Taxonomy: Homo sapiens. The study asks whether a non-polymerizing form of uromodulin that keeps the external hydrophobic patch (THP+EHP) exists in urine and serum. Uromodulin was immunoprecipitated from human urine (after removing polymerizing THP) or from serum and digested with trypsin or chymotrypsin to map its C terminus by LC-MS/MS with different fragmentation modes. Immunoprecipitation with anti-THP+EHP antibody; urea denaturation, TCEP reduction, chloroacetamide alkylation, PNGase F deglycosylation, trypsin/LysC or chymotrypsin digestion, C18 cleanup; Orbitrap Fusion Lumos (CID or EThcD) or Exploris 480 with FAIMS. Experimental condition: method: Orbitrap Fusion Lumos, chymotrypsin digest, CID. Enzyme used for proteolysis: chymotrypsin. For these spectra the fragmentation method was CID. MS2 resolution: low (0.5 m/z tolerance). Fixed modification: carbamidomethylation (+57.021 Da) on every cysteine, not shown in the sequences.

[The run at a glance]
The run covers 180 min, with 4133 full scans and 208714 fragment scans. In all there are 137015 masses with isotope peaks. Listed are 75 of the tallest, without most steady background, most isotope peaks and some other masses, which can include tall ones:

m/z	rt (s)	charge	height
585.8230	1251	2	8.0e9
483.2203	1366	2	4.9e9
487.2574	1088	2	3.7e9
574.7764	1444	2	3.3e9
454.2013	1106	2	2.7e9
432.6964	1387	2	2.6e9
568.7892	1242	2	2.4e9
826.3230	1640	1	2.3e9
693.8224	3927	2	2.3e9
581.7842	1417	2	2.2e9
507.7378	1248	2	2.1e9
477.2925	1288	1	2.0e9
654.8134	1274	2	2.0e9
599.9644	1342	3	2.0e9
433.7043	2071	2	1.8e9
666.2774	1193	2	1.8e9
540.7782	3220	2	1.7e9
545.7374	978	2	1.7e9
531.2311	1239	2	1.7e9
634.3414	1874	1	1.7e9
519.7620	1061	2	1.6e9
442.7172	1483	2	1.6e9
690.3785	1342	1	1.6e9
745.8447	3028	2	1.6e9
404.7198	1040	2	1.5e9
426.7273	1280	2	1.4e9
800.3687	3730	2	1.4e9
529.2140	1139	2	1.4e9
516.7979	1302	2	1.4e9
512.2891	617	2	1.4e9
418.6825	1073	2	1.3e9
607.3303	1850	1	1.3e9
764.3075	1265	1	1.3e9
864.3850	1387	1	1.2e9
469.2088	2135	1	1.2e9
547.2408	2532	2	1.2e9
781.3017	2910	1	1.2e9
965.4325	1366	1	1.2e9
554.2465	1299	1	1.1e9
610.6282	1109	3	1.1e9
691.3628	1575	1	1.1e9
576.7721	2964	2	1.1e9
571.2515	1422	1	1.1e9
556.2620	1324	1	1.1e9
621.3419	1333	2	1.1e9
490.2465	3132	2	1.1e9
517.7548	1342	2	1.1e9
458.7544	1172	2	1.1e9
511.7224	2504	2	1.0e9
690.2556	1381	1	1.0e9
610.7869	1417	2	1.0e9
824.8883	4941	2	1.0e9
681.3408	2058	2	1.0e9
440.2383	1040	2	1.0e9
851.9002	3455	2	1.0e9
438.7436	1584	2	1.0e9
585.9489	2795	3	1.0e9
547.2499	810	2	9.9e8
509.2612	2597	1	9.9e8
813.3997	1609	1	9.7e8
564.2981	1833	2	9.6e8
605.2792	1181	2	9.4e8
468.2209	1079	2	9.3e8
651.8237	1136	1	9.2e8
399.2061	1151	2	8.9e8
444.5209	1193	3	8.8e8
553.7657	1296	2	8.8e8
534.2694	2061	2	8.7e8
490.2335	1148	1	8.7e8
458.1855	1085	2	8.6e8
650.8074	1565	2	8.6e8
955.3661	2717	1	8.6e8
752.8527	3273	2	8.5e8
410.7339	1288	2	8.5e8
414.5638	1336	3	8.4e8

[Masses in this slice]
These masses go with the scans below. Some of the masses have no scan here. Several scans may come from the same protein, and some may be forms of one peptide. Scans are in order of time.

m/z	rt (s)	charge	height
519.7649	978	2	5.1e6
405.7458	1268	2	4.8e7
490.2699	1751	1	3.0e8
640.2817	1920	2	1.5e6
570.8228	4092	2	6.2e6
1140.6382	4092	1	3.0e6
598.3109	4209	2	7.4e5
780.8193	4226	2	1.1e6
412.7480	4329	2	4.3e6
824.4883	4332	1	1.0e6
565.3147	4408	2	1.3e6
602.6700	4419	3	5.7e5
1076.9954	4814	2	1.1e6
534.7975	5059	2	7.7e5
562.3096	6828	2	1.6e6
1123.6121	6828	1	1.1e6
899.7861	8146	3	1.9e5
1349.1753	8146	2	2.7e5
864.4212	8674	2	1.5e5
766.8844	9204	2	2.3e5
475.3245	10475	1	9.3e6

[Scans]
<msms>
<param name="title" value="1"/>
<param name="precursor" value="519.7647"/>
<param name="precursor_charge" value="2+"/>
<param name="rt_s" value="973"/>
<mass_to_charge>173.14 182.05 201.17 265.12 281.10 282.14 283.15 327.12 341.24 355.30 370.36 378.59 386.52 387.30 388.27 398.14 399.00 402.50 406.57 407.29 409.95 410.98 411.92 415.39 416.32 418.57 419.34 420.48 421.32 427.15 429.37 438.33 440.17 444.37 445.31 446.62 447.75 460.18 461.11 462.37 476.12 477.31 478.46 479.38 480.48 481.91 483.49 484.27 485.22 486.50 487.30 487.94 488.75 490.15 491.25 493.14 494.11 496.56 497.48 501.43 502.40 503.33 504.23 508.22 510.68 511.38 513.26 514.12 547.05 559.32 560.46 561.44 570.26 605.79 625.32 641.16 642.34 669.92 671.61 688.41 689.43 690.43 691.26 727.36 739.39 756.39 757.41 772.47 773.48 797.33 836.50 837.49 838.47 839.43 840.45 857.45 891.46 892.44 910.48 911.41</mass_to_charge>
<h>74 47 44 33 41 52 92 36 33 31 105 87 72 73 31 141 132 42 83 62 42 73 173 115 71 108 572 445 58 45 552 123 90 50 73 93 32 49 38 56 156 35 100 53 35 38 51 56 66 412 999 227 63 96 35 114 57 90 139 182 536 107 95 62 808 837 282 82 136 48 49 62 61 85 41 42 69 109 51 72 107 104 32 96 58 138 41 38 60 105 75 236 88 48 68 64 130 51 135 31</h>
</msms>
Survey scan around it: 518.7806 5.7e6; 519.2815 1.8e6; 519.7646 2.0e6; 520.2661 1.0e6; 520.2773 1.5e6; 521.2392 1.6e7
Top hit: KIRDENTY
Est. probability: 99%
Peak annotations:
- 510.68: p-H2O++
- 429.37: b7++
- 513.26: b4
- 398.14: b3
- 756.39: b6
- 910.48: y7
- 370.36: a3
- 797.33: y6
- 283.15: y2
- 514.12: b4 isotope
- 642.34: b5
- 840.45: b7-NH3
- 857.45: b7
- 508.22: y4-H2O
- 739.39: b6-NH3
- 182.05: y1
- 641.16: y5
- 625.32: b5-NH3
- 757.41: b6 isotope
- 265.12: y2-H2O
- 911.41: y7 isotope

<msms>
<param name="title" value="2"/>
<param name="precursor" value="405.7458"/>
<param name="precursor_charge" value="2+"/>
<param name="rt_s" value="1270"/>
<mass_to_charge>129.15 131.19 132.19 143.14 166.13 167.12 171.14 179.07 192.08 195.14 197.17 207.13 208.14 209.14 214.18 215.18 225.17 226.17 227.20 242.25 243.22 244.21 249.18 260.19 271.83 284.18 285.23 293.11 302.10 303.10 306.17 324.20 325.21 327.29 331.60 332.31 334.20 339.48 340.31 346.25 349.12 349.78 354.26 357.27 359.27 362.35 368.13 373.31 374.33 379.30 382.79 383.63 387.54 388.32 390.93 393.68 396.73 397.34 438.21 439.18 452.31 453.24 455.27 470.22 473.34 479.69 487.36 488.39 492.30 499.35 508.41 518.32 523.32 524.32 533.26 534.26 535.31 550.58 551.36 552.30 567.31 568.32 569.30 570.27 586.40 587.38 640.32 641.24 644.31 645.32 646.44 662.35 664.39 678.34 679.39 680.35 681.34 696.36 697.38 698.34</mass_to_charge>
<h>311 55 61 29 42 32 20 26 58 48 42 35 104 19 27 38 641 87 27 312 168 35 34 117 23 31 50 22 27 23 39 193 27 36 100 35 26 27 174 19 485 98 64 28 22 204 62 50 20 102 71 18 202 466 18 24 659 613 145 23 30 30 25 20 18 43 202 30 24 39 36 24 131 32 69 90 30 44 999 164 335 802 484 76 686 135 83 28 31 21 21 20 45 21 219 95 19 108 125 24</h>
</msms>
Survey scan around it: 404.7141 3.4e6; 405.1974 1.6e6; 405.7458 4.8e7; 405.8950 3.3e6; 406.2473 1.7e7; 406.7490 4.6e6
Top hit: SHVNIKL
Est. probability: 95%
Peak annotations:
- 551.36: b5
- 586.40: y5
- 396.73: p-H2O++
- 225.17: b2
- 242.25: y2-H2O
- 679.39: b6
- 362.35: y6++
- 487.36: y4
- 324.20: b3
- 340.31: b6++
- 552.30: b5 isotope
- 438.21: b4
- 587.38: y5 isotope
- 523.32: a5
- 260.19: y2
- 680.35: b6 isotope
- 534.26: b5-NH3
- 533.26: b5-H2O
- 132.19: y1
- 373.31: y3
- 197.17: a2
- 306.17: b3-H2O
- 207.13: b2-H2O
- 488.39: y4 isotope
- 535.31: b5-NH3 isotope
- 439.18: b4 isotope
- 662.35: b6-NH3

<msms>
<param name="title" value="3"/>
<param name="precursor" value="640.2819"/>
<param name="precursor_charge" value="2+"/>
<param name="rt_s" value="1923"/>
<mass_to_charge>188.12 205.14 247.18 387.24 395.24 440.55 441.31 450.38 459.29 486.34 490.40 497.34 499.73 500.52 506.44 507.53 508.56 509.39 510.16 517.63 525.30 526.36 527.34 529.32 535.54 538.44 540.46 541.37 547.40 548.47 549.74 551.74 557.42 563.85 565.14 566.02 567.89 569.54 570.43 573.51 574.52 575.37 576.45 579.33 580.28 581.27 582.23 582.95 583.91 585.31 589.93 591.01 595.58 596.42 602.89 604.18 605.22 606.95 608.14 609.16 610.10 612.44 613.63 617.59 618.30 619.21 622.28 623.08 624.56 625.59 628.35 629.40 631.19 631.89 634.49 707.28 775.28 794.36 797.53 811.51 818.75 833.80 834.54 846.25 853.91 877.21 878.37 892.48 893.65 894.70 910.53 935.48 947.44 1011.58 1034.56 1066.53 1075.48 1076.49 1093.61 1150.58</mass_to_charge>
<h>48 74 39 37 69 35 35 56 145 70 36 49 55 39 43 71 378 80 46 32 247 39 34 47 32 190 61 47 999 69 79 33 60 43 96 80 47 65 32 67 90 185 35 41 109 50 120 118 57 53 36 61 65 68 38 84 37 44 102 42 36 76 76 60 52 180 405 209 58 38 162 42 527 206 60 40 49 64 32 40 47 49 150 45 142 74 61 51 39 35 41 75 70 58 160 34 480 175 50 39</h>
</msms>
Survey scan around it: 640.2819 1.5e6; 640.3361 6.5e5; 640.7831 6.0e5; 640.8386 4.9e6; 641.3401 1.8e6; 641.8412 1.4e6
Top hit: SRLESSDGDGAW
Est. probability: 99%
Peak annotations:
- 631.19: p-H2O++
- 1075.48: b11
- 538.44: b11++
- 1076.49: b11 isotope
- 205.14: y1
- 947.44: b9
- 486.34: b4
- 794.36: y8
- 775.28: b7
- 707.28: y7

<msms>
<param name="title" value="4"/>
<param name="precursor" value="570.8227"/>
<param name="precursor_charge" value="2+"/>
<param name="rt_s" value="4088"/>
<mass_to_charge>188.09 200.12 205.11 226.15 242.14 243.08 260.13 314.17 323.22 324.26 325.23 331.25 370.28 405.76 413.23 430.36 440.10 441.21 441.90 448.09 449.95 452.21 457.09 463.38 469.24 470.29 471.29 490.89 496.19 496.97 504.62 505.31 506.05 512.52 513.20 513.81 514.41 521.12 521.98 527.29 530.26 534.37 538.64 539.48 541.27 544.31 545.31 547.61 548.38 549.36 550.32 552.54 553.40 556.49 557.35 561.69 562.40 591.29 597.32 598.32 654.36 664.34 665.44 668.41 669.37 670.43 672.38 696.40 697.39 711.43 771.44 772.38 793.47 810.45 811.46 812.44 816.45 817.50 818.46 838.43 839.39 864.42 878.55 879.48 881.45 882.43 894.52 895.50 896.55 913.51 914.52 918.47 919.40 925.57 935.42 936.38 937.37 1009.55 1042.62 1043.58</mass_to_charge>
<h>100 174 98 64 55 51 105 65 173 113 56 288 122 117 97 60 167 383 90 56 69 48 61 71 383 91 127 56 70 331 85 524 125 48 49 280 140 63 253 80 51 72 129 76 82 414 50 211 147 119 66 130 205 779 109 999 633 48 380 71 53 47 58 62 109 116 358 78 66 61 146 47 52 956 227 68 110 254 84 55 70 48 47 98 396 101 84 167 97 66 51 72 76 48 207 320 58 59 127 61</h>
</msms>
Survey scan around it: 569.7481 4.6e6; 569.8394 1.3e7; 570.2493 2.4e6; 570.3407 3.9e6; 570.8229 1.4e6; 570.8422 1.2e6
Top hit: QLQVQGGVAQL
Est. probability: 98%
Peak annotations:
- 561.69: p-H2O++
- 810.45: b8
- 544.31: y6
- 881.45: b9
- 469.24: b4
- 597.32: b5
- 672.38: y7
- 331.25: y3
- 811.46: b8 isotope
- 771.44: y8
- 370.28: b3
- 260.13: y2
- 413.23: y4-NH3
- 527.29: y6-NH3
- 598.32: b5 isotope
- 314.17: y3-NH3
- 711.43: b7
- 430.36: y4
- 1009.55: b10
- 654.36: b6
- 793.47: b8-NH3
- 545.31: y6 isotope
- 452.21: b4-NH3
- 864.42: b9-NH3
- 772.38: y8 isotope

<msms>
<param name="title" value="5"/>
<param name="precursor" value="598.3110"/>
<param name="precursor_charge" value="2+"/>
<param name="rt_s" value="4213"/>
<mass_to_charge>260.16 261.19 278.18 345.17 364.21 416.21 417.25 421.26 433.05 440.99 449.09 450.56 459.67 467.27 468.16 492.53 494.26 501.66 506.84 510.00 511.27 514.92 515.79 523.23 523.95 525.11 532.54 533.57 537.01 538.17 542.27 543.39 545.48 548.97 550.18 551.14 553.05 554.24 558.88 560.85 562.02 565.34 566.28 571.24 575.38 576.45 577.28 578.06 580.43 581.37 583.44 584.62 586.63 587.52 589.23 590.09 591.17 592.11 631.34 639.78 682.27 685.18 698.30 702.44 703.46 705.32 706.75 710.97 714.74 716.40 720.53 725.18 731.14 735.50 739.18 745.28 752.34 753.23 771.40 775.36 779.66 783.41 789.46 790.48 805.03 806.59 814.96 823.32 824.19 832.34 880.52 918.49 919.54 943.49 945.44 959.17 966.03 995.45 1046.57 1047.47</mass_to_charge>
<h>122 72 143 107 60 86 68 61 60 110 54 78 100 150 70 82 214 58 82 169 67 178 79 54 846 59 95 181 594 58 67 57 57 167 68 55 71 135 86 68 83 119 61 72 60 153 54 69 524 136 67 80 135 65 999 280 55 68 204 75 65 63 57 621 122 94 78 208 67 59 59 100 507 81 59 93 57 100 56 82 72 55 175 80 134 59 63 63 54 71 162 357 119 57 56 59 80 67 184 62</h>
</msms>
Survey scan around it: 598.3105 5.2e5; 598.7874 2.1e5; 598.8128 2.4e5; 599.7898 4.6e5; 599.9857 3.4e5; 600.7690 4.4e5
Top hit: LHIGPLASEQM
Est. probability: 99%
Peak annotations:
- 589.23: p-H2O++
- 523.95: b10++
- 702.44: b7
- 918.49: b9
- 494.26: y4
- 631.34: b6
- 1046.57: b10
- 789.46: b8
- 278.18: y2
- 703.46: b7 isotope
- 260.16: y2-H2O
- 919.54: b9 isotope
- 565.34: y5
- 775.36: y7
- 790.48: b8 isotope
- 832.34: y8
- 1047.47: b10 isotope
- 421.26: b4
- 364.21: b3
- 771.40: b8-H2O
- 945.44: y9

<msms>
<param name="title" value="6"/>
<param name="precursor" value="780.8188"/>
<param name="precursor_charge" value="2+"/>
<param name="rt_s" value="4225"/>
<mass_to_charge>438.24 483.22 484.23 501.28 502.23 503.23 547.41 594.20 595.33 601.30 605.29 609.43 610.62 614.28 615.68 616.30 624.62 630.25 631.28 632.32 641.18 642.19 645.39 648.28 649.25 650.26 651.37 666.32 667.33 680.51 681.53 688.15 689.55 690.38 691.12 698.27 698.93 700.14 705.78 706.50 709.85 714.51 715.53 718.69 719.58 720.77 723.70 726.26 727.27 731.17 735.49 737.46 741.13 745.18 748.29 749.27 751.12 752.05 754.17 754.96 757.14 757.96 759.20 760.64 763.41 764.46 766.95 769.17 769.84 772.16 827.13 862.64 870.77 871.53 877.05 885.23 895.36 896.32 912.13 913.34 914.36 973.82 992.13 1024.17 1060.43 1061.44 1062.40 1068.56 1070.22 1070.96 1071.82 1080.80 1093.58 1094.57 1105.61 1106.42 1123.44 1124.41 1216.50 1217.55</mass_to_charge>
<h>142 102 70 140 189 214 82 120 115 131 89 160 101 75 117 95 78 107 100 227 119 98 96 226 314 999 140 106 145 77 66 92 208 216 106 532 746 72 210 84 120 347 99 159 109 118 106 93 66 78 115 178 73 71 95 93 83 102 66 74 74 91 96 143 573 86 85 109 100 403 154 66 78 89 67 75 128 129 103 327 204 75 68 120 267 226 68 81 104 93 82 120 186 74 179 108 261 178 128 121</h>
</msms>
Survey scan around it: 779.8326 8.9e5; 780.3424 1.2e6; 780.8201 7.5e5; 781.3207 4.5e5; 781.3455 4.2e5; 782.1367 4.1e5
Top hit: GENTVM(+15.99)SCN(+0.98)ISNAF
Est. probability: 85%
Peak annotations:
- 772.16: p-H2O++
- 913.34: y8
- 649.25: y6-NH3
- 1060.43: y9
- 1123.44: b10
- 1061.44: y9 isotope
- 648.28: b6
- 914.36: y8 isotope
- 1124.41: b10 isotope
- 438.24: y4
- 501.28: b5
- 895.36: b8
- 630.25: b6-H2O
- 666.32: y6
- 483.22: b5-H2O

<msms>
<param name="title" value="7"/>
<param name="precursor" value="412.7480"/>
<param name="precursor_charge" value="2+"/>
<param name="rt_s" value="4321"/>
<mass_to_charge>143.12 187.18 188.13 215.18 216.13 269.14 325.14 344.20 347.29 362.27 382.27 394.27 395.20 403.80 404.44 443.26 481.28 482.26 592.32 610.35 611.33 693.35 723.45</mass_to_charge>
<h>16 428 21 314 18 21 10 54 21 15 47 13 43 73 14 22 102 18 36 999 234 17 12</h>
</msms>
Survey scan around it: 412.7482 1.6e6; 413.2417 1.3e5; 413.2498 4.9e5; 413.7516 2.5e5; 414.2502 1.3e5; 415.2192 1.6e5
Top hit: TLEVLHL
Est. probability: 98%
Peak annotations:
- 610.35: y5
- 187.18: a2
- 215.18: b2
- 611.33: y5 isotope
- 481.28: y4
- 403.80: p-H2O++
- 344.20: b3
- 382.27: y3
- 592.32: y5-H2O
- 443.26: b4
- 347.29: b6++
- 269.14: y2
- 482.26: y4 isotope

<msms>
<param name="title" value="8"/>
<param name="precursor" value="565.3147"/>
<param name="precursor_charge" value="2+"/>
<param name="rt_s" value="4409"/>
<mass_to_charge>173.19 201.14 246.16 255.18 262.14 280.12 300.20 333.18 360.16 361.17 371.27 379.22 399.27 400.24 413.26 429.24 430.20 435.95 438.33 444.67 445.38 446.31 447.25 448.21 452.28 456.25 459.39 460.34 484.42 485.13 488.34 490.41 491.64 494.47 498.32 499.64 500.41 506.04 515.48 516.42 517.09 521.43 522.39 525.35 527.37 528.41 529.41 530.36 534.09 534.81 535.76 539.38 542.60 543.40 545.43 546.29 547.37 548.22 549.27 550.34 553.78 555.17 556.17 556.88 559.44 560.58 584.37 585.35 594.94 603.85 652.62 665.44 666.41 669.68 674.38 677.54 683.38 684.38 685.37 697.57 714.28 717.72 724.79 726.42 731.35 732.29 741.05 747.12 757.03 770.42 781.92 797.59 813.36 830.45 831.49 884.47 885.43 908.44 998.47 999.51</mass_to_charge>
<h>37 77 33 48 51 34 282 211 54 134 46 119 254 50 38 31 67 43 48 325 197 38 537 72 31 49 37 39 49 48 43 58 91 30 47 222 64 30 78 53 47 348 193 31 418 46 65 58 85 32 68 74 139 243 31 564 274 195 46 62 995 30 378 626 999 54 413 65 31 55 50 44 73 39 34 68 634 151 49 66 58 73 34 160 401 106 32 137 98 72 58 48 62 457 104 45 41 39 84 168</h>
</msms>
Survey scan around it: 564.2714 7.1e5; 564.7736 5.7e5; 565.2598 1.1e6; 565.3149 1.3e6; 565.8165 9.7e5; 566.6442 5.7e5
Top hit: SLVVGQVSNNL
Est. probability: 99%
Peak annotations:
- 683.38: b7
- 546.29: y5
- 447.25: y4
- 830.45: y8
- 584.37: b6
- 731.35: y7
- 556.17: p-H2O++
- 300.20: b3
- 547.37: y5 isotope
- 399.27: b4
- 684.38: b7 isotope
- 732.29: y7 isotope
- 831.49: y8 isotope
- 998.47: b10
- 201.14: b2
- 666.41: b7-NH3
- 448.21: y4 isotope
- 770.42: b8
- 430.20: y4-NH3
- 585.35: b6 isotope
- 360.16: y3
- 400.24: b4 isotope
- 456.25: b5
- 438.33: b5-H2O
- 371.27: a4
- 884.47: b9
- 665.44: b7-H2O
- 173.19: a2
- 674.38: y6
- 246.16: y2
- 429.24: y4-H2O

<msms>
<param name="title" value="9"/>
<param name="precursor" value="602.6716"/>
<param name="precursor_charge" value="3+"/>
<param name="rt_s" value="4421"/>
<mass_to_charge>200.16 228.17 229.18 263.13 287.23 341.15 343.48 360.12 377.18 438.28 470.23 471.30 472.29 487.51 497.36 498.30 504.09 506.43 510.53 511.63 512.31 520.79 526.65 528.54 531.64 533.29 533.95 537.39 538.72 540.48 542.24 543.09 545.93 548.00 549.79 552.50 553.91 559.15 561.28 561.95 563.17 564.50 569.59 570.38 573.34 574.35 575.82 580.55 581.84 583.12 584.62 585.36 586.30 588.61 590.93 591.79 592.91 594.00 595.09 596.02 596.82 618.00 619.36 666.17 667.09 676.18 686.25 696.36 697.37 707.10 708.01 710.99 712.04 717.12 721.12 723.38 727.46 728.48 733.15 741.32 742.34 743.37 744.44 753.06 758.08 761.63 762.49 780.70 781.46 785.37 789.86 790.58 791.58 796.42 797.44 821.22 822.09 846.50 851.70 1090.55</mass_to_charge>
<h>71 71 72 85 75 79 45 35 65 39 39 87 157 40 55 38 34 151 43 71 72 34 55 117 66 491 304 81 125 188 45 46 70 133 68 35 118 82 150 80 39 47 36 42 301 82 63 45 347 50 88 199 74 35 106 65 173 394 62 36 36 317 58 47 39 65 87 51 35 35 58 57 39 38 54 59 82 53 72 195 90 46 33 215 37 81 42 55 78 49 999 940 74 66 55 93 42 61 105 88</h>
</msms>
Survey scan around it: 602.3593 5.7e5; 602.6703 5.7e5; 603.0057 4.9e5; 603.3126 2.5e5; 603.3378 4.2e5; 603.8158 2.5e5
Top hit: NLGGNLGDPRARAVSVPL
Est. probability: 99%
Peak annotations:
- 789.86: y16++ or b16++
- 533.29: y10++ or b11++
- 581.84: y11-H2O++
- 585.36: y6
- 741.32: b8 or y7
- 590.93: y11++
- 761.63: y15++
- 586.30: y6 isotope
- 229.18: y2
- 200.16: a2
- 228.17: b2
- 846.50: y17++
- 619.36: y12++

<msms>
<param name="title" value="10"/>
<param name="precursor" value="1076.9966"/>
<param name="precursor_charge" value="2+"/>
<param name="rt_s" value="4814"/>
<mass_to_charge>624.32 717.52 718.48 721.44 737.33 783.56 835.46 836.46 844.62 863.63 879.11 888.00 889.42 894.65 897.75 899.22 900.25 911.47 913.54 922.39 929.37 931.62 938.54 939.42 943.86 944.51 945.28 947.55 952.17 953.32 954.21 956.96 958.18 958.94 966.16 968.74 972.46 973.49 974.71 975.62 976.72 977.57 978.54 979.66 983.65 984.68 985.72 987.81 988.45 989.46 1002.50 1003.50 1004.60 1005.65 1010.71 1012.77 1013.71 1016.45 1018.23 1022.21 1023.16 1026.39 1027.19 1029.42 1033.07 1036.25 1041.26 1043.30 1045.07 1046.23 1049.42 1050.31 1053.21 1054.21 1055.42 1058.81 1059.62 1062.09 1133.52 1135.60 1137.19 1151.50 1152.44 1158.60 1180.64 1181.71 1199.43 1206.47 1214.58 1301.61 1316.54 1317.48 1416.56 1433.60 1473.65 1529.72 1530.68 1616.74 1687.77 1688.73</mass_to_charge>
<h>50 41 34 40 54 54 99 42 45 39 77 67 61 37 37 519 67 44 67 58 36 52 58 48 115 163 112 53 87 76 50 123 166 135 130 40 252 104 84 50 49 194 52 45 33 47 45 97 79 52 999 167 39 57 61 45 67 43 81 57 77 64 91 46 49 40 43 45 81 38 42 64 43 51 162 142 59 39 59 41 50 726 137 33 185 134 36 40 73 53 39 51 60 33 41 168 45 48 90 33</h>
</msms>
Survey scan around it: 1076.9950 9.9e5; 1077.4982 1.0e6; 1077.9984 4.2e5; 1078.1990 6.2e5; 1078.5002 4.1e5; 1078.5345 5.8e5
Top hit: ALGM(+15.99)QDRTIPDSDISASSSW
Est. probability: 99%
Peak annotations:
- 1002.50: b9
- 1151.50: y11
- 1529.72: b14
- 1003.50: b9 isotope
- 1152.44: y11 isotope
- 1687.77: b16
- 1214.58: b11
- 889.42: b8
- 1416.56: b13
- 1133.52: y11-H2O
- 737.33: y7
- 1301.61: b12
- 624.32: y6
- 1616.74: b15
- 1530.68: b14 isotope
- 1688.73: b16 isotope

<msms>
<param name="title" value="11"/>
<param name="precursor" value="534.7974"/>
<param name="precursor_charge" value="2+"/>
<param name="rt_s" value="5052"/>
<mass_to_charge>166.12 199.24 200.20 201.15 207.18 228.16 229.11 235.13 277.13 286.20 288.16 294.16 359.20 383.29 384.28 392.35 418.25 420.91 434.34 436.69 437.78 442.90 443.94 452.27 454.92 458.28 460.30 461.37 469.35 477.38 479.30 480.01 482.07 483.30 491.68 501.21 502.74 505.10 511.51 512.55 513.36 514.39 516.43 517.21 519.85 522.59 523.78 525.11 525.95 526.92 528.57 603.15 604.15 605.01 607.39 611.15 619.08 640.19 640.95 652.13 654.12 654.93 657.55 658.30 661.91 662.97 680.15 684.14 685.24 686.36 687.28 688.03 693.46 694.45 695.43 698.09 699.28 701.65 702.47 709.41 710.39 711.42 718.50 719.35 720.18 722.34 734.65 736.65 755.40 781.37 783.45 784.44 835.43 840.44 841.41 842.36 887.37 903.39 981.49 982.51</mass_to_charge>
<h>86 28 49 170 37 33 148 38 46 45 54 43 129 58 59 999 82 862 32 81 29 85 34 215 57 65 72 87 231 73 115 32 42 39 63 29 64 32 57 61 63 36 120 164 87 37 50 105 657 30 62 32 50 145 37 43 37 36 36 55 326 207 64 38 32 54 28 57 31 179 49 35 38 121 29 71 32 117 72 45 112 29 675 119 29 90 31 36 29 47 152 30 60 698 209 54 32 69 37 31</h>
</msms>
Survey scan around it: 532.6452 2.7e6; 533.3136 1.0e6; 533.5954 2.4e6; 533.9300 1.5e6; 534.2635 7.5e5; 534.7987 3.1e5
Top hit: DLGPPMVARL
Est. probability: 99%
Peak annotations:
- 392.35: y7++
- 420.91: y8++
- 840.44: y8
- 525.95: p-H2O++
- 469.35: b9++
- 452.27: a5
- 841.41: y8 isotope
- 686.36: y6
- 201.15: a2
- 783.45: y7
- 229.11: b2
- 359.20: y3
- 710.39: b7
- 458.28: y4
- 288.16: y2
- 687.28: y6 isotope
- 781.37: b8
- 286.20: b3
- 784.44: y7 isotope
- 711.42: b7 isotope

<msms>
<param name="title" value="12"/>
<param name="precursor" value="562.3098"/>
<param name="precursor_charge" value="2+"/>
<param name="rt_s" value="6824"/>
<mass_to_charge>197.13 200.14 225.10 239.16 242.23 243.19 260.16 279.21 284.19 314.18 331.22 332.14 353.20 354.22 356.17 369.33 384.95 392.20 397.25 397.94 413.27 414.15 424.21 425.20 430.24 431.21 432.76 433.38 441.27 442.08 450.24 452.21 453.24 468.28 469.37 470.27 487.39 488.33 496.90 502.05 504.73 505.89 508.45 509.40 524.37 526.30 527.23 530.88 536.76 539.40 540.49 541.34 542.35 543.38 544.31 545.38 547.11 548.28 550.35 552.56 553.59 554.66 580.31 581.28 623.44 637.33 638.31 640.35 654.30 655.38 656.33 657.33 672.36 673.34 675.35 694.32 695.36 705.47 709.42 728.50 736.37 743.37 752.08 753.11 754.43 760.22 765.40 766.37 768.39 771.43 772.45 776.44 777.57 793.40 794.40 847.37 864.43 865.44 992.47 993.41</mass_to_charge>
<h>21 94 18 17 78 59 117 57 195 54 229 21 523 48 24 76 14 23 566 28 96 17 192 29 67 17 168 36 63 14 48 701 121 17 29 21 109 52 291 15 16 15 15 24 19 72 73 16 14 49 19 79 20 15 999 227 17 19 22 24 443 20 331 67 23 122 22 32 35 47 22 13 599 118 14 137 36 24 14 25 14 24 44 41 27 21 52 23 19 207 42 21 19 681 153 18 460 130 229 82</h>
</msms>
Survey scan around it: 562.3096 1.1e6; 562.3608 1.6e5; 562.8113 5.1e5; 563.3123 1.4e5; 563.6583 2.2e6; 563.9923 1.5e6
Relative to scan 4, the neutral mass is about 17.03 Da lighter. The peaks in common include that scan's y2, y3, y4, y6, y7 and y8. Shifted by that mass: that scan's b3 to 353.20, b4 to 452.21, b5 to 580.31, b6 to 637.33, b7 to 694.32.
Top hit: (-17.03)-QLQVQGGVAQL
Est. probability: 99%
Peak annotations:
- 544.31: y6
- 452.21: b4
- 793.40: b8
- 672.36: y7
- 353.20: b3
- 864.43: b9
- 553.59: p-H2O++
- 580.31: b5
- 992.47: b10
- 331.22: y3
- 545.38: y6 isotope
- 771.43: y8
- 424.21: a4
- 794.40: b8 isotope
- 694.32: b7
- 865.44: b9 isotope
- 637.33: b6
- 453.24: b4 isotope
- 673.34: y7 isotope
- 260.16: y2
- 487.39: y5
- 413.27: y4-NH3
- 993.41: b10 isotope
- 242.23: y2-H2O
- 527.23: y6-NH3
- 526.30: y6-H2O
- 581.28: b5 isotope
- 430.24: y4
- 314.18: y3-NH3
- 765.40: a8
- 354.22: b3 isotope
- 655.38: y7-NH3
- 772.45: y8 isotope
- 695.36: b7 isotope
- 754.43: y8-NH3
- 656.33: y7-NH3 isotope
- 638.31: b6 isotope
- 776.44: b8-NH3
- 197.13: a2
- 431.21: y4 isotope
- 414.15: y4-NH3 isotope

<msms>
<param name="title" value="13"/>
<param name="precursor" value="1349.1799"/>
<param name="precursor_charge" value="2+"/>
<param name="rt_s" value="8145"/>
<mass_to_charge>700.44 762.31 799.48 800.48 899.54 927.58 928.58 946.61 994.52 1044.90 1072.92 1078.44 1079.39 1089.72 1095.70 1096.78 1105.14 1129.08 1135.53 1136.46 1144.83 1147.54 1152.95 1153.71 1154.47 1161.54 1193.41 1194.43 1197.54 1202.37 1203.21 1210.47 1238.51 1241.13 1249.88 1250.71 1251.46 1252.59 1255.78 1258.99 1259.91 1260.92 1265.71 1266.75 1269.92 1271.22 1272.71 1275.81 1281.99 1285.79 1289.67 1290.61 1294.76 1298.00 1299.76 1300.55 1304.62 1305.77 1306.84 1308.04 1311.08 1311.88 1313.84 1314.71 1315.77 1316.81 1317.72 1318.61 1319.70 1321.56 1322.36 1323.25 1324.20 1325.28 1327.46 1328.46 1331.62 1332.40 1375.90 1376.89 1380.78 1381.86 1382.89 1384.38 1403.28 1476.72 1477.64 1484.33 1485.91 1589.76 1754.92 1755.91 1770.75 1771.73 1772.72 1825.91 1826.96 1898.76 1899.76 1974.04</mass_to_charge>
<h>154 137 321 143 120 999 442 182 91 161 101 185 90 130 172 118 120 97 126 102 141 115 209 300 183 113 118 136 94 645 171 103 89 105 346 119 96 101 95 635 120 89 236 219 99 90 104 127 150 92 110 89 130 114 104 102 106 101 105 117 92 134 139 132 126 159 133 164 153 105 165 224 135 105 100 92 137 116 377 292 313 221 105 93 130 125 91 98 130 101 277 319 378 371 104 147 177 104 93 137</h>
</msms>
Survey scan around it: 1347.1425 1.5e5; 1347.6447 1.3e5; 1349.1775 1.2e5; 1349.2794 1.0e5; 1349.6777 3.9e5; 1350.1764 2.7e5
Top hit: FPRSVIVQPAGLN(+0.98)SSTVAFDEADIY
Est. probability: 85%
Peak annotations:
- 927.58: b8
- 1202.37: b23++
- 1258.99: b24++
- 928.58: b8 isotope
- 1770.75: y17
- 1771.73: y17 isotope
- 799.48: b7
- 1755.91: b17 isotope
- 1380.78: b13
- 1754.92: b17
- 1265.71: b12
- 1381.86: b13 isotope
- 1266.75: b12 isotope
- 1826.96: b18 isotope
- 1095.70: b10
- 700.44: b6
- 1825.91: b18
- 800.48: b7 isotope
- 1275.81: y24++
- 899.54: a8
- 1096.78: b10 isotope
- 1898.76: y18
- 1899.76: y18 isotope

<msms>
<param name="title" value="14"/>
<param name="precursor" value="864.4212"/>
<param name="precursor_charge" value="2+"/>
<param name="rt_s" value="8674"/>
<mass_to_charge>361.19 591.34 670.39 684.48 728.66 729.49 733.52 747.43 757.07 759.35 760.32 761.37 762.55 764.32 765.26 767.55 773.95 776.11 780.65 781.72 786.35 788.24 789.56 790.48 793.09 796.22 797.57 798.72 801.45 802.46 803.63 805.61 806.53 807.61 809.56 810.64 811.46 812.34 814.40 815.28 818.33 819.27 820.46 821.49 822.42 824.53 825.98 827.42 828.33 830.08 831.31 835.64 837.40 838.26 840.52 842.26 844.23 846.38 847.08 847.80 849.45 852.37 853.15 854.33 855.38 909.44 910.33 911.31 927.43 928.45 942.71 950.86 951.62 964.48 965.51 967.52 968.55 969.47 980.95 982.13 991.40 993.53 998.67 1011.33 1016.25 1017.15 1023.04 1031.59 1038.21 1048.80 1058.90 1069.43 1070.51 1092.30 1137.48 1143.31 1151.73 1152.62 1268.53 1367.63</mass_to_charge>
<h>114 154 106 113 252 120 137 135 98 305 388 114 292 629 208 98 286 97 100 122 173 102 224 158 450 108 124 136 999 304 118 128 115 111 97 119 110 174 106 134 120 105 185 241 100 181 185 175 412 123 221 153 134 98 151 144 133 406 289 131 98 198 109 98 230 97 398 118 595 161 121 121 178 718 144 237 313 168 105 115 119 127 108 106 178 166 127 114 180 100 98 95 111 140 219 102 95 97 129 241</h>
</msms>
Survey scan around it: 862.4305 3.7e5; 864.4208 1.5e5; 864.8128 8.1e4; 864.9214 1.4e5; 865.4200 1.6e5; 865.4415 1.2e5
Top hit: NISN(+0.98)GNYYPIMVTQL
Est. probability: 70%
Other candidates: NISNGN(+0.98)YYPIMVTQL 10%; N(+0.98)ISNGNYYPIMVTQL 10%
Same sequence; the site is what is uncertain.
Peak annotations, taking the likeliest candidate:
- 801.45: y7
- 964.48: y8
- 764.32: b7
- 927.43: b8
- 910.33: b8-NH3
- 802.46: y7 isotope
- 1367.63: b12
- 855.38: p-H2O++
- 1137.48: b10
- 765.26: b7 isotope
- 928.45: b8 isotope
- 591.34: y5
- 965.51: y8 isotope
- 1268.53: b11
- 911.31: b8-NH3 isotope
- 361.19: y3

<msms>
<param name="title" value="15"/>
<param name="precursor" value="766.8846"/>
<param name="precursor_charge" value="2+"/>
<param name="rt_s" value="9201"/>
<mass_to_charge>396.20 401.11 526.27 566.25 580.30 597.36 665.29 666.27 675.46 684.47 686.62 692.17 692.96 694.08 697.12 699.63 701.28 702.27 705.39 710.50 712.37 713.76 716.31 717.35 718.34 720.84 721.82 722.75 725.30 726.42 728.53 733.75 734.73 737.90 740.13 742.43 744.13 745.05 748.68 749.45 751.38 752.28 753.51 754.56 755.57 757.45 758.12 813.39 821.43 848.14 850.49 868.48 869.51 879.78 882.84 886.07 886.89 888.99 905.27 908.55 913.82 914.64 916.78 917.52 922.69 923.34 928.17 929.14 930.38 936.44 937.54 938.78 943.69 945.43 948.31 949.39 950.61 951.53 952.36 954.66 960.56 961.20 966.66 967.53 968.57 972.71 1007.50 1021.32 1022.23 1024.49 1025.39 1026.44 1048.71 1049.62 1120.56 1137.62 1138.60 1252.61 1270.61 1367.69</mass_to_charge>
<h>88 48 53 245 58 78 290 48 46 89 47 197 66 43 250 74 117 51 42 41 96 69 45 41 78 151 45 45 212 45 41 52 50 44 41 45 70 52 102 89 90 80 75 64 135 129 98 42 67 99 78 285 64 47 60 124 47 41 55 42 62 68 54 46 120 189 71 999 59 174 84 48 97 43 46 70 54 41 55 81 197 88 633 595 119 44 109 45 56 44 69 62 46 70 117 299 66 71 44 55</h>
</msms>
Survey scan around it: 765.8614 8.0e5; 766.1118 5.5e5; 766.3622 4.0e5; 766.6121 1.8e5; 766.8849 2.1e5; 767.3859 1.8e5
Top hit: GGLGQLADGVVGLDDF
Est. probability: 99%
Peak annotations:
- 1137.62: b13
- 665.29: y6
- 868.48: b10
- 566.25: y5
- 936.44: y9
- 1120.56: y11
- 1007.50: y10
- 758.12: p-H2O++
- 712.37: b8
- 751.38: b9-H2O
- 396.20: y3 or b5-NH3
- 937.54: y9 isotope
- 597.36: b7
- 850.49: b10-H2O
- 1252.61: b14
- 821.43: y8
- 1138.60: b13 isotope
- 869.51: b10 isotope
- 580.30: b7-NH3
- 1367.69: b15
- 526.27: b6
- 666.27: y6 isotope
- 1024.49: b12

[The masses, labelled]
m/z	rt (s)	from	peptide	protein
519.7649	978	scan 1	KIRDENTY	TMEM106A
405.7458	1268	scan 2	SHVNIKL	SECTM1
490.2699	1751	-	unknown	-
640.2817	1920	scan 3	SRLESSDGDGAW	DDR1
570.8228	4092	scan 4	QLQVQGGVAQL	SECTM1
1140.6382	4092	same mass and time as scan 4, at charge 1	QLQVQGGVAQL	SECTM1
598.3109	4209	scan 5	LHIGPLASEQM	TMEM106A
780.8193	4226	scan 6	GENTVM(+15.99)SCN(+0.98)ISNAF	SECTM1
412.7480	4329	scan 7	TLEVLHL	TMEM106A (or a close relative)
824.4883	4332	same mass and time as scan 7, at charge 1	TLEVLHL	TMEM106A (or a close relative)
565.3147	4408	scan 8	SLVVGQVSNNL	TMEM106A
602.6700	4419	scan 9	NLGGNLGDPRARAVSVPL	DDR1
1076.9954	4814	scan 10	ALGM(+15.99)QDRTIPDSDISASSSW	DDR1
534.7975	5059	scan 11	DLGPPMVARL	DDR1
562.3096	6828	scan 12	(-17.03)-QLQVQGGVAQL	SECTM1
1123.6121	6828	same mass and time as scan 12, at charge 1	(-17.03)-QLQVQGGVAQL	SECTM1
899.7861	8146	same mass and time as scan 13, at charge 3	FPRSVIVQPAGLN(+0.98)SSTVAFDEADIY	TMEM106A
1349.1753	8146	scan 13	FPRSVIVQPAGLN(+0.98)SSTVAFDEADIY	TMEM106A
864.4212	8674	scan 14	NISN(+0.98)GNYYPIMVTQL (site uncertain)	TMEM106A
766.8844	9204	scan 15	GGLGQLADGVVGLDDF	DDR1
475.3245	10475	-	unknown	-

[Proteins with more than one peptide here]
- Scans 1, 5, 7, 8, 13 and 14: 6 peptides of Transmembrane protein 106A (TMEM106A, Q96A25). These scans cover residues 115-139, 147-179, 181-191 and 198-205 of its 262 residues. 1 of the peptides could also come from a close relative.
- Scans 2, 4, 6 and 12: 3 peptides of Secreted and transmembrane protein 1 (SECTM1, Q8WVN6). These scans cover residues 48-68 and 92-102 of its 248 residues.
- Scans 3, 9, 10, 11 and 15: 5 peptides of Epithelial discoidin domain-containing receptor 1 (DDR1, Q08345). These scans cover residues 34-53, 62-73, 154-163, 226-241 and 321-338 of its 913 residues.